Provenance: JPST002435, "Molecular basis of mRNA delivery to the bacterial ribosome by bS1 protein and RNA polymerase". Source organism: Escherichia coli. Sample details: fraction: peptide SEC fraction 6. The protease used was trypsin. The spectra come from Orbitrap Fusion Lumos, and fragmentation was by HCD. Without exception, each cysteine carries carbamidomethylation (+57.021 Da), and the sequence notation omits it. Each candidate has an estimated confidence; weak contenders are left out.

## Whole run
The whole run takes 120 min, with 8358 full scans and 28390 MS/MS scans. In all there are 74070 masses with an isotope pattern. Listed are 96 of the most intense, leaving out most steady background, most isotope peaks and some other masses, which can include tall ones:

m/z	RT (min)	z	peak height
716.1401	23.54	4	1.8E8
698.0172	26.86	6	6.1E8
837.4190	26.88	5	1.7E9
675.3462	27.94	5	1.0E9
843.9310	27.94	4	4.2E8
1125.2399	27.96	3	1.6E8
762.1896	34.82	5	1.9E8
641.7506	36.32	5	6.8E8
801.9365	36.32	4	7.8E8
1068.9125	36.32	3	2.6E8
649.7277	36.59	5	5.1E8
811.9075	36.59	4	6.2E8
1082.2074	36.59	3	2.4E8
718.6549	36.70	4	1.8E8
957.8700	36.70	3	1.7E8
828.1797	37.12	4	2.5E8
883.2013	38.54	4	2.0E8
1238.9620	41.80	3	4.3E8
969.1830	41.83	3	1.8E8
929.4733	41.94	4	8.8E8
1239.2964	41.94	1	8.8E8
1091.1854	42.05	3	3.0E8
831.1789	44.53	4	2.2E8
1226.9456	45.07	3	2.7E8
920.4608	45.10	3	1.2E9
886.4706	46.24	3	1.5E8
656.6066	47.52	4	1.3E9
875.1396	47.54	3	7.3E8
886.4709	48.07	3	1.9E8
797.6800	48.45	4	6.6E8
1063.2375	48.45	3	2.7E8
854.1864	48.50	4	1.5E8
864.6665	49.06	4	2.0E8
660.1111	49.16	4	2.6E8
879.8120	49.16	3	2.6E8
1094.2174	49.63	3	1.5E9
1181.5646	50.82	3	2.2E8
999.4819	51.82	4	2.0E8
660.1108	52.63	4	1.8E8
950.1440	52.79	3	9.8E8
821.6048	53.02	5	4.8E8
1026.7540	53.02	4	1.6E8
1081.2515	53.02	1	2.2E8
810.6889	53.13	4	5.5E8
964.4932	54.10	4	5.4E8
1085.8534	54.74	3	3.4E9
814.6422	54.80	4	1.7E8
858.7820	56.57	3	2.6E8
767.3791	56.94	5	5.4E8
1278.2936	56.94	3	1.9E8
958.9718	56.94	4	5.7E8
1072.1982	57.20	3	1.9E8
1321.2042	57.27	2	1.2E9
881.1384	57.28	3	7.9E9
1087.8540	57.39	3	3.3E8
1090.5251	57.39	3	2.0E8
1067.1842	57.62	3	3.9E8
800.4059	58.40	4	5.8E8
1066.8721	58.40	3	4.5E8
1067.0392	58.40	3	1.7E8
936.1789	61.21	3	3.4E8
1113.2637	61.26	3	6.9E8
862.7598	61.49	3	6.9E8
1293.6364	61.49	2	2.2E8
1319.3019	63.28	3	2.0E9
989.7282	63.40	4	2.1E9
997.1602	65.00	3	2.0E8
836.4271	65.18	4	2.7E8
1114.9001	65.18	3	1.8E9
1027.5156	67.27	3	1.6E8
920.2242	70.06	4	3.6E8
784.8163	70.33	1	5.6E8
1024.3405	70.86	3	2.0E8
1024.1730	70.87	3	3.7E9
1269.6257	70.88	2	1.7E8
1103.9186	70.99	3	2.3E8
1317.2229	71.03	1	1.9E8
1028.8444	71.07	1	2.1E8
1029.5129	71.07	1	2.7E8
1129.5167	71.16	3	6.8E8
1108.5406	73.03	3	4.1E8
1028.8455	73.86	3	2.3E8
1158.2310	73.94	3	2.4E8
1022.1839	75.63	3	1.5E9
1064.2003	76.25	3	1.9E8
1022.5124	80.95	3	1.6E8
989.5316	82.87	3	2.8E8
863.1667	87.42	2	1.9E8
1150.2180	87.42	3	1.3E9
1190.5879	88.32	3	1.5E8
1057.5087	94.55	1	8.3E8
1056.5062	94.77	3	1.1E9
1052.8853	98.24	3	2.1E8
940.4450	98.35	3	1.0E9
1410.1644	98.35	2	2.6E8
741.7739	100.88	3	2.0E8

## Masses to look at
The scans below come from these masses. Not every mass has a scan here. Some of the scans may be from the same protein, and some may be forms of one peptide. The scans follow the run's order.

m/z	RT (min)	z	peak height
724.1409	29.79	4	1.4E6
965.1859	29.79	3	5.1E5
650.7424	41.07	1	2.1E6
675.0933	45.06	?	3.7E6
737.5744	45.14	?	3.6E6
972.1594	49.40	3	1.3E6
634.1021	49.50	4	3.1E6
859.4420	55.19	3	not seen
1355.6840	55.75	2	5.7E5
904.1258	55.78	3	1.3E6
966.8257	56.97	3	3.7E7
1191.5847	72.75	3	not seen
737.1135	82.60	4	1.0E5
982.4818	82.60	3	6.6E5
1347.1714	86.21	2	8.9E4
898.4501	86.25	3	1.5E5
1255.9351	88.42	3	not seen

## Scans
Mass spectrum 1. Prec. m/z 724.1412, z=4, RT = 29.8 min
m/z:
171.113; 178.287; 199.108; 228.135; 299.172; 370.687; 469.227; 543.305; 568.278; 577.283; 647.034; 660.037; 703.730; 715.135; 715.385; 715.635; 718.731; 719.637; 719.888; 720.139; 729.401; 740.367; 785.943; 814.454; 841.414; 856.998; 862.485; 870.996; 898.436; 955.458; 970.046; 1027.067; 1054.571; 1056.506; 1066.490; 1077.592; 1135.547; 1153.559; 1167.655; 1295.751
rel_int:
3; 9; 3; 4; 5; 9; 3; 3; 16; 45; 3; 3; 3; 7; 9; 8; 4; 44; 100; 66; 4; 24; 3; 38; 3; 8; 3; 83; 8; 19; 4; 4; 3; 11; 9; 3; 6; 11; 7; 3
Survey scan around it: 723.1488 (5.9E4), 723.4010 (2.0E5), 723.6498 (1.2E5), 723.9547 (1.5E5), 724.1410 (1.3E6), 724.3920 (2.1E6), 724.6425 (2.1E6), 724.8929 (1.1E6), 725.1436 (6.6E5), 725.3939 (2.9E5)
Ion assignments:
740.37 → y6
370.69 → y6++
841.41 → y7
898.44 → y8
955.46 → y9
1056.51 → y10
1153.56 → y11
577.28 → y11++
228.14 → b2
299.17 → b3
729.40 → b13++
785.94 → b14++
814.45 → b15++
543.31 → b15+++
871.00 → b16++
970.05 → b18++
647.03 → b18+++
1027.07 → b20++
1077.59 → b21++
718.73 → b21+++
469.23 → y9-H2O++
1135.55 → y11-H2O
568.28 → y11-H2O++
862.49 → b16-NH3++
719.64 → precursor-H2O++++
719.89 → precursor-NH3++++
171.11 → internal-LG
199.11 → internal-PT
720.14 → precursor-NH3++++ iso1
Peptide matches:
#1 INAFKPTADRPFVLGLPTGGTPMTTYK: 0.90
From: Glucosamine-6-phosphate deaminase (nagB, P0A760)

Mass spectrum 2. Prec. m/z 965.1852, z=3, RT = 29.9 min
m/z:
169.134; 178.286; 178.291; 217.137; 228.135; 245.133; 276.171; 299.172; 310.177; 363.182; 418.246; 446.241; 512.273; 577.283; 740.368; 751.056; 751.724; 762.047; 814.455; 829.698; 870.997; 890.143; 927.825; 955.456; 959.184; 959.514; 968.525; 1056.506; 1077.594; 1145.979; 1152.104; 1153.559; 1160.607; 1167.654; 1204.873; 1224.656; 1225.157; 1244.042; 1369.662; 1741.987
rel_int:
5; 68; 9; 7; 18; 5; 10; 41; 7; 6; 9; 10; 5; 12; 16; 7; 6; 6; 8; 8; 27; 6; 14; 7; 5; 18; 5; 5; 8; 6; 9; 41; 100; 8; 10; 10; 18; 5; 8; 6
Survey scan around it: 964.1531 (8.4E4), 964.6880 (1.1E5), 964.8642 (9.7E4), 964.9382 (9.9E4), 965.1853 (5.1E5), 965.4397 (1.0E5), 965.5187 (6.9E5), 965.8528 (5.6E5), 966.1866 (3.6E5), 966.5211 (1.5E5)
Same neutral mass as scan 1, at another charge and at about the same time. Recurring here: that scan's b15++, b16++, b21++, y6, y9, y10, y11 and y11++.
Ion assignments:
310.18 → y2
512.27 → y4
740.37 → y6
955.46 → y9
1056.51 → y10
1153.56 → y11
577.28 → y11++
968.53 → y18++
1160.61 → y22++
1224.66 → y23++
228.14 → b2
299.17 → b3
446.24 → b4
814.46 → b15++
871.00 → b16++
1077.59 → b21++
1152.10 → y22-NH3++
418.25 → a4
959.18 → precursor-H2O+++
959.51 → precursor-NH3+++
276.17 → internal-FK
1225.16 → y23++ iso1
Peptide matches:
#1 INAFKPTADRPFVLGLPTGGTPMTTYK: 0.90
From: Glucosamine-6-phosphate deaminase (nagB, P0A760)

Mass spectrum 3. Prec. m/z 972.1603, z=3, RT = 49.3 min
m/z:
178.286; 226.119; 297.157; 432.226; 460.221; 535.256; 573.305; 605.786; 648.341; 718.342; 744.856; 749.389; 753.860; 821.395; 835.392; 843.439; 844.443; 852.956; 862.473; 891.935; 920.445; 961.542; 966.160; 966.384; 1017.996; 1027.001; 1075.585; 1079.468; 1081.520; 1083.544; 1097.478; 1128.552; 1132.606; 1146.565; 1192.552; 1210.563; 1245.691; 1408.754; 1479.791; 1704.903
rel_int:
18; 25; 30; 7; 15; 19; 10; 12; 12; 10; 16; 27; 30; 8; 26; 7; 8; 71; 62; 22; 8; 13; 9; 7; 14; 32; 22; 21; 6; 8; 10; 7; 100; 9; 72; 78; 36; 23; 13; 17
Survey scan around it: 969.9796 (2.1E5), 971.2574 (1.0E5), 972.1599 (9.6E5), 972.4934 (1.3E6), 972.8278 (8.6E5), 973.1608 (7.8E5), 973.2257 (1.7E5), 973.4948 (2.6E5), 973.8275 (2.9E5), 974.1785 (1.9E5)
Ion assignments:
535.26 → y4
648.34 → y5
749.39 → y6
862.47 → y7
961.54 → y8
1075.59 → y9
1132.61 → y10
1245.69 → y11
1408.75 → y12
1479.79 → y13
1704.90 → y15
852.96 → y15++
1097.48 → b9
1210.56 → b10
605.79 → b10++
718.34 → b12++
753.86 → b13++
835.39 → b14++
891.94 → b15++
920.45 → b16++
1027.00 → b18++
1083.54 → b19++
966.38 → b8-H2O
1079.47 → b9-H2O
1146.57 → b10-CH4SO
1192.55 → b10-H2O
744.86 → b13-H2O++
1018.00 → b18-H2O++
966.16 → precursor-H2O+++
226.12 → internal-PQ
297.16 → internal-PQA
460.22 → internal-PQAY
573.31 → internal-PQAYL
Peptide matches:
#1 EPIAECHM(+15.99)LLPQAYLGNVITLCVEK: 0.99
From: Elongation factor 4 (lepA, P60787)

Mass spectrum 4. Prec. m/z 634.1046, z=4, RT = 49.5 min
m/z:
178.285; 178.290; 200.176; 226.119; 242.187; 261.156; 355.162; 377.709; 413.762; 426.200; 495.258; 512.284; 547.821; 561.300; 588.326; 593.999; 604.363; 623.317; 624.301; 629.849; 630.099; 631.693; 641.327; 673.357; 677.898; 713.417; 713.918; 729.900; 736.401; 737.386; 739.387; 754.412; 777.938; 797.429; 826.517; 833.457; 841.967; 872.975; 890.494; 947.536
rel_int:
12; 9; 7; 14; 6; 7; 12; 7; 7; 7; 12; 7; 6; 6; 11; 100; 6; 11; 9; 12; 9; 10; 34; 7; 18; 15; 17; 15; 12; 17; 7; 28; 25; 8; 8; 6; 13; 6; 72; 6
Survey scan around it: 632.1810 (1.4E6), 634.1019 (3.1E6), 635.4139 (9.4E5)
Ion assignments:
261.16 → y2
561.30 → y5
797.43 → y7
547.82 → y10++
604.36 → y11++
677.90 → y12++
713.42 → y13++
777.94 → y14++
841.97 → y15++
890.49 → y16++
594.00 → y16+++
631.69 → y17+++
512.28 → b5
641.33 → b6
754.41 → b7
495.26 → b5-NH3
623.32 → b6-H2O
624.30 → b6-NH3
736.40 → b7-H2O
737.39 → b7-NH3
833.46 → b8-H2O
629.85 → precursor-NH3++++
226.12 → internal-PQ
355.16 → internal-PQE
426.20 → internal-PQEA
630.10 → precursor-NH3++++ iso1
713.92 → y13++ iso1
Peptide matches:
#1 QIGNVELPQEAFLAILHVGKDNK: 0.99
From: Elongation factor 4 (lepA, P60787)

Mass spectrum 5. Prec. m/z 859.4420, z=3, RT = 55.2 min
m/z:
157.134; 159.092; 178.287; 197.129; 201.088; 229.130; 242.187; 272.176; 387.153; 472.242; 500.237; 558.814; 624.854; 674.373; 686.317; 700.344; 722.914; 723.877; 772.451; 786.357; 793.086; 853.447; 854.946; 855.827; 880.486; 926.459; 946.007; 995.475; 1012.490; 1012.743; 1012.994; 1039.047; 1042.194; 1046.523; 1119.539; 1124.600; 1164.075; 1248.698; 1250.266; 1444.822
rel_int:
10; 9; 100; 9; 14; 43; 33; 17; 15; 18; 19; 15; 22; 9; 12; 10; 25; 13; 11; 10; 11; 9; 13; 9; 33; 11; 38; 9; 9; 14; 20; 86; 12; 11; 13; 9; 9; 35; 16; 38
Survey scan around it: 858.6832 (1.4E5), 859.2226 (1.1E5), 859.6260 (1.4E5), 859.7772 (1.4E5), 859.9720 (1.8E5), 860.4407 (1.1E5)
Ion assignments:
1248.70 → y11
624.85 → y11++
1444.82 → y13
722.91 → y13++
772.45 → y14++
880.49 → y16++
946.01 → y17++
1039.05 → y18++
201.09 → b2
387.15 → b4
500.24 → b5
686.32 → b6
242.19 → y2-H2O
472.24 → a5
853.45 → precursor-H2O+++
197.13 → internal-VP
159.09 → immonium W
Peptide matches:
#1 AEEGIWMTDVPVPELGHNDLLIK: 0.90
From: L-threonine 3-dehydrogenase (tdh, Q8XEJ1)

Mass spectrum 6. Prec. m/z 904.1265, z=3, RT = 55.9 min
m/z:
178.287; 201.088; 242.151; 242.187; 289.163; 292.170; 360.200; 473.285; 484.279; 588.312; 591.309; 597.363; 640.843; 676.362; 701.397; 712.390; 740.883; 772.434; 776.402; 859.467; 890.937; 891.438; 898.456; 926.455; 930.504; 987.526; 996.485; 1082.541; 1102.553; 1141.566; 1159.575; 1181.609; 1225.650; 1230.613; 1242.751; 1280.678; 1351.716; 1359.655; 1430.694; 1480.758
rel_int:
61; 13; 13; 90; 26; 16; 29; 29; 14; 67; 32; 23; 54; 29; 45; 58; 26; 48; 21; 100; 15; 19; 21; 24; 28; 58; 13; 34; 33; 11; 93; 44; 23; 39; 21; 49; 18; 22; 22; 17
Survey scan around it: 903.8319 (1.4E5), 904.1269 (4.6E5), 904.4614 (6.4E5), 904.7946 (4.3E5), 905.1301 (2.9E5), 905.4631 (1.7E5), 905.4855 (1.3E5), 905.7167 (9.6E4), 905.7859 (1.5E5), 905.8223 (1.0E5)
Ion assignments:
289.16 → y2
360.20 → y3
473.29 → y4
588.31 → y5
701.40 → y6
772.43 → y7
859.47 → y8
930.50 → y9
987.53 → y10
1102.55 → y11
1159.58 → y12
1230.61 → y13
1359.66 → y14
1430.69 → y15
242.15 → b2
484.28 → b4
597.36 → b5
712.39 → b6
1082.54 → b10
1181.61 → b11
1280.68 → b12
1351.72 → b13
1480.76 → b14
1141.57 → y12-H2O
898.46 → precursor-NH3+++
201.09 → internal-AE
Peptide matches:
#1 QLLELDPGSEVVAEAGDGASAIDLANR: 0.95
From: Nitrate/nitrite response regulator protein NarP (narP, P31802)

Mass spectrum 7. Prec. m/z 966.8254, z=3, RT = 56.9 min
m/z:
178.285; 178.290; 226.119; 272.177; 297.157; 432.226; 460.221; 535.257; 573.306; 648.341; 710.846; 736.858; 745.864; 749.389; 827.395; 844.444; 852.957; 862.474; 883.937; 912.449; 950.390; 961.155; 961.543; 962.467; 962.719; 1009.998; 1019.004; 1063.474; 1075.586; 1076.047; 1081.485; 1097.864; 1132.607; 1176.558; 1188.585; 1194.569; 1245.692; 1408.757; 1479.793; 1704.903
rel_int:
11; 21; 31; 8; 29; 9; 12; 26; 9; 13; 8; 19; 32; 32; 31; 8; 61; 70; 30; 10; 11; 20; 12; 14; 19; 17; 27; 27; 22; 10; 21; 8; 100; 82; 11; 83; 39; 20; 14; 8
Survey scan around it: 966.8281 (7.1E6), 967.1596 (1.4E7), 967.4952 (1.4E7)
Against scan 3, this peptide measures about 16.00 Da lighter. Recurring here: that scan's y8, y9, y10, y11, y12, y13, y15 and y15++. Moved by the same mass, divided by the ion's charge: that scan's b9 to 1081.49, b10 to 1194.57, b13++ to 745.86, b14++ to 827.40, b15++ to 883.94.
Ion assignments:
535.26 → y4
648.34 → y5
749.39 → y6
862.47 → y7
961.54 → y8
1075.59 → y9
1132.61 → y10
1245.69 → y11
1408.76 → y12
1479.79 → y13
1704.90 → y15
852.96 → y15++
1081.49 → b9
1194.57 → b10
745.86 → b13++
827.40 → b14++
883.94 → b15++
912.45 → b16++
1019.00 → b18++
950.39 → b8-H2O
1063.47 → b9-H2O
1176.56 → b10-H2O
736.86 → b13-H2O++
1010.00 → b18-H2O++
961.16 → precursor-NH3+++
226.12 → internal-PQ
297.16 → internal-PQA
460.22 → internal-PQAY
573.31 → internal-PQAYL
Peptide matches:
#1 EPIAECHMLLPQAYLGNVITLCVEK: 0.99
From: Elongation factor 4 (lepA, P60787)

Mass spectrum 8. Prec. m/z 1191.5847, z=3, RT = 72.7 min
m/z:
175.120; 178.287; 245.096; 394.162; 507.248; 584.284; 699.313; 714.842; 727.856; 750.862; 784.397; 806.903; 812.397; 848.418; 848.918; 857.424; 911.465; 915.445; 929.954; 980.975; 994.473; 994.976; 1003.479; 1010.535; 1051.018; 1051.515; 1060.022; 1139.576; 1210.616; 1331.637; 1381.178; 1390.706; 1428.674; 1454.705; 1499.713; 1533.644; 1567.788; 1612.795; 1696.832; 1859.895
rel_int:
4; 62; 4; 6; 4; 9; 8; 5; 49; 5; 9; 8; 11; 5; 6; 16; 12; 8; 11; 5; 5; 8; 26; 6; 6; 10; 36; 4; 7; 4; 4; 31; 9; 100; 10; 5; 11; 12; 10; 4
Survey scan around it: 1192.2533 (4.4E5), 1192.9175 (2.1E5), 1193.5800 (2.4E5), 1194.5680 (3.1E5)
Ion assignments:
175.12 → y1
584.28 → y4
699.31 → y5
812.40 → y6
911.47 → y7
1010.54 → y8
1139.58 → y9
1210.62 → y10
1454.71 → y12
727.86 → y12++
1567.79 → y13
784.40 → y13++
1696.83 → y14
848.92 → y14++
1859.90 → y15
980.98 → y16++
1428.67 → b13
714.84 → b13++
1499.71 → b14
1612.80 → b15
806.90 → b15++
857.42 → b16++
1003.48 → b18++
1060.02 → b19++
1331.64 → b24++
1381.18 → b25++
1390.71 → y12-CH4SO
848.42 → b16-H2O++
929.95 → b17-H2O++
994.47 → b18-H2O++
1051.02 → b19-H2O++
1051.52 → b19-NH3++
245.10 → internal-PM(+15.99)
394.16 → internal-TYE
507.25 → internal-LTYE
994.98 → b18-H2O++ iso1
Peptide matches:
#1 GVQTNMVYHGNQVALTYEIPM(+15.99)AEVVLDFFDR: 0.99
From: Elongation factor 4 (lepA, P60787)

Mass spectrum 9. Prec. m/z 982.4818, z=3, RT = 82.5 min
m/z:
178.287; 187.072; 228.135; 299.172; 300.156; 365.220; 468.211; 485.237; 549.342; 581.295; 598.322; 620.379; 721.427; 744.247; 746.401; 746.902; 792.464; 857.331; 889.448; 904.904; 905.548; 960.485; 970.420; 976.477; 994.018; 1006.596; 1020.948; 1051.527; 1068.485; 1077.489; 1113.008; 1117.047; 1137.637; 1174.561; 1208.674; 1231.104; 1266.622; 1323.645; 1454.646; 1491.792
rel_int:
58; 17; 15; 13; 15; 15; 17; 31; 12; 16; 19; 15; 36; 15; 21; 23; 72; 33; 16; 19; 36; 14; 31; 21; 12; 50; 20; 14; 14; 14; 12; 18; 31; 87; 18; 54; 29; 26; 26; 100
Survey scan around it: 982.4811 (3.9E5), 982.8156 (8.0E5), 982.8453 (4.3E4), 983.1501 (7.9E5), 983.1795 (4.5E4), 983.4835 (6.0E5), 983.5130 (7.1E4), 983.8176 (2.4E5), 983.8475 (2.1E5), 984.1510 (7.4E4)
Ion assignments:
365.22 → y3
549.34 → y5
620.38 → y6
721.43 → y7
792.46 → y8
905.55 → y9
1006.60 → y10
1137.64 → y11
1208.67 → y12
1491.79 → y15
746.40 → y15++
994.02 → y19++
1051.53 → y20++
1117.05 → y21++
1174.56 → y22++
1231.10 → y23++
1266.62 → y24++
1323.65 → y25++
187.07 → b2
300.16 → b3
485.24 → b5
598.32 → b6
1454.65 → b13
904.90 → b17++
970.42 → b18++
1020.95 → b19++
1077.49 → b20++
1113.01 → b21++
468.21 → b5-NH3
581.30 → b6-NH3
1068.49 → b20-H2O++
976.48 → precursor-H2O+++
228.14 → internal-LN
299.17 → internal-LNA
746.90 → y15++ iso1
Peptide matches:
#1 GELNAIDMDMNHIPDAAMTIATAALFAK: 0.99
From: 3-phosphoshikimate 1-carboxyvinyltransferase (aroA, P0A6D4)

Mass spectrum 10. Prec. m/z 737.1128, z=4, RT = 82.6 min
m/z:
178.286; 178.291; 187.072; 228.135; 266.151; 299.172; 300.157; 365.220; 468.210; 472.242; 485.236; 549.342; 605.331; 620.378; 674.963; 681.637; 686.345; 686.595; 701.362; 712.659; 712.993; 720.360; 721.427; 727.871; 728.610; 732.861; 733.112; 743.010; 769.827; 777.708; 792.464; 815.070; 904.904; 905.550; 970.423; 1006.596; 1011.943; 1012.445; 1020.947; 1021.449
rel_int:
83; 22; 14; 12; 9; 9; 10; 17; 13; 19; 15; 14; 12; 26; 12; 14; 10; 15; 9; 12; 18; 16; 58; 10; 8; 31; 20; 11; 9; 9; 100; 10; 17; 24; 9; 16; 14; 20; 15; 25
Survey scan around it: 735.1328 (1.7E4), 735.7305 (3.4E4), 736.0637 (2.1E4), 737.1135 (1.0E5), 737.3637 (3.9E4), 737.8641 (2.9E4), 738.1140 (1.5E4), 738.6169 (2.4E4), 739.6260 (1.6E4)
Same neutral mass as scan 9, at another charge and at about the same time. Shared peaks include scan 9's b19++, y3, y5, y6, y7, y8, y9 and y10.
Ion assignments:
365.22 → y3
549.34 → y5
620.38 → y6
721.43 → y7
792.46 → y8
905.55 → y9
1006.60 → y10
187.07 → b2
300.16 → b3
485.24 → b5
904.90 → b17++
970.42 → b18++
1020.95 → b19++
468.21 → b5-NH3
1011.94 → b19-H2O++
732.86 → precursor-NH3++++
228.14 → internal-LN
299.17 → internal-LNA
733.11 → precursor-NH3++++ iso1
1012.45 → b19-H2O++ iso1
1021.45 → b19++ iso1
Peptide matches:
#1 GELNAIDMDMNHIPDAAMTIATAALFAK: 0.90
From: 3-phosphoshikimate 1-carboxyvinyltransferase (aroA, P0A6D4)

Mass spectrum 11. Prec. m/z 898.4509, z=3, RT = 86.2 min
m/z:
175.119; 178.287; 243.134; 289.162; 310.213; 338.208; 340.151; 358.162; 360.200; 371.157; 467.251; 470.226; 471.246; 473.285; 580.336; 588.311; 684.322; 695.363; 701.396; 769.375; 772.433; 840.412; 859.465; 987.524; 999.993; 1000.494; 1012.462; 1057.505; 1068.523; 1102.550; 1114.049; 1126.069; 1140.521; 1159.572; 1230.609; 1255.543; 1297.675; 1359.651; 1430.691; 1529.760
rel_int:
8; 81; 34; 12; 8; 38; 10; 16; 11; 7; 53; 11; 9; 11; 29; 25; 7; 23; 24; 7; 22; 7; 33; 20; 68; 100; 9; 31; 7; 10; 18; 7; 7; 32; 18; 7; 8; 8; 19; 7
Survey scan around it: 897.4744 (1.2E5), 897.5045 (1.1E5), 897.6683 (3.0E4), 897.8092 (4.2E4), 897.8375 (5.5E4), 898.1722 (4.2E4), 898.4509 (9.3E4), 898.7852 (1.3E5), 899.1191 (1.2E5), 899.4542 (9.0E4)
Relative to scan 6, this peptide measures about 17.03 Da lighter. The peaks in common include that scan's y7, y8, y10, y11, y12, y13, y14 and y15. Moved by the same mass: scan 6's b4 to 467.25, b5 to 580.34, b6 to 695.36.
Ion assignments:
175.12 → y1
289.16 → y2
360.20 → y3
473.29 → y4
588.31 → y5
701.40 → y6
772.43 → y7
859.47 → y8
987.52 → y10
1102.55 → y11
1159.57 → y12
1230.61 → y13
1359.65 → y14
1430.69 → y15
1529.76 → y16
999.99 → y21++
1057.51 → y22++
1114.05 → y23++
338.21 → b3
467.25 → b4
580.34 → b5
695.36 → b6
310.21 → a3
243.13 → internal-LE
340.15 → internal-ELD-H2O
358.16 → internal-ELD
371.16 → internal-PGSE
470.23 → internal-PGSEV
471.25 → internal-LELD
1000.49 → y21++ iso1
Peptide matches:
#1 (-17.03)-QLLELDPGSEVVAEAGDGASAIDLANR: 0.99
From: Nitrate/nitrite response regulator protein NarP (narP, P31802)

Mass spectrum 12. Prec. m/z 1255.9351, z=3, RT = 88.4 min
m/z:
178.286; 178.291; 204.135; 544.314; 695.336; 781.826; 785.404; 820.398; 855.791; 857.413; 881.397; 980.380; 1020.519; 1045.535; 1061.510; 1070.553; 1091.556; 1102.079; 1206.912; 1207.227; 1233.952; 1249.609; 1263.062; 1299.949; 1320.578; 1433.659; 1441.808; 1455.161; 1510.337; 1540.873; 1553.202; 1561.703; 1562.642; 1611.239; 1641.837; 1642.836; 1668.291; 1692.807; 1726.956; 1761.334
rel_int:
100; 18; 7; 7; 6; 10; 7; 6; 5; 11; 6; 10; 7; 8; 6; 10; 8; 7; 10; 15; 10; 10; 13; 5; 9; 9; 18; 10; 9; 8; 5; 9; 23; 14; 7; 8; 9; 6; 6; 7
Ion assignments:
980.38 → y8
1562.64 → y14
781.83 → y14++
1561.70 → y27++
1611.24 → y28++
544.31 → b5
1045.54 → b18++
1102.08 → b19++
1553.20 → y27-NH3++
Peptide matches:
#1 FPSVLVQELIDYIGQSHYLPGDEALNCDESEAR isolated at M+1: 0.60
From: RecBCD enzyme subunit RecC (recC, P07648), if the peptide is right

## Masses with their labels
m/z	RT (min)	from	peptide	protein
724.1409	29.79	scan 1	INAFKPTADRPFVLGLPTGGTPMTTYK	nagB
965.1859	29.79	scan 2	INAFKPTADRPFVLGLPTGGTPMTTYK	nagB
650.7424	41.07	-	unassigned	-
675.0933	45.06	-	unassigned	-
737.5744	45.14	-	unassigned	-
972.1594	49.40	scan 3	EPIAECHM(+15.99)LLPQAYLGNVITLCVEK	lepA
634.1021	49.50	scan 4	QIGNVELPQEAFLAILHVGKDNK	lepA
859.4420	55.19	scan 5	AEEGIWMTDVPVPELGHNDLLIK	tdh
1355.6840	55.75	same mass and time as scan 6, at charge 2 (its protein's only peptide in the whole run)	QLLELDPGSEVVAEAGDGASAIDLANR	narP (rests on one peptide)
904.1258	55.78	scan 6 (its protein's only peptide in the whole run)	QLLELDPGSEVVAEAGDGASAIDLANR	narP (rests on one peptide)
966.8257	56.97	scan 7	EPIAECHMLLPQAYLGNVITLCVEK	lepA
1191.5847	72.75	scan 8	GVQTNMVYHGNQVALTYEIPM(+15.99)AEVVLDFFDR	lepA
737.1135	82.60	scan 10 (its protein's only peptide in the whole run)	GELNAIDMDMNHIPDAAMTIATAALFAK	aroA (rests on one peptide)
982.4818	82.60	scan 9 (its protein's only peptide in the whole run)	GELNAIDMDMNHIPDAAMTIATAALFAK	aroA (rests on one peptide)
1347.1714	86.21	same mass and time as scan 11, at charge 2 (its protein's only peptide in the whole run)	(-17.03)-QLLELDPGSEVVAEAGDGASAIDLANR	narP (rests on one peptide)
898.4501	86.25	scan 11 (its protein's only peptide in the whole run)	(-17.03)-QLLELDPGSEVVAEAGDGASAIDLANR	narP (rests on one peptide)
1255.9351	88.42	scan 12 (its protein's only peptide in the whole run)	FPSVLVQELIDYIGQSHYLPGDEALNCDESEAR isolated at M+1 (uncertain)	recC, if the peptide is right (rests on one peptide)

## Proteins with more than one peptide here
- Scans 3, 4, 7 and 8: 3 peptides of Elongation factor 4 (lepA, P60787). These scans cover residues 401-425, 427-457 and 577-599 of its 599 residues.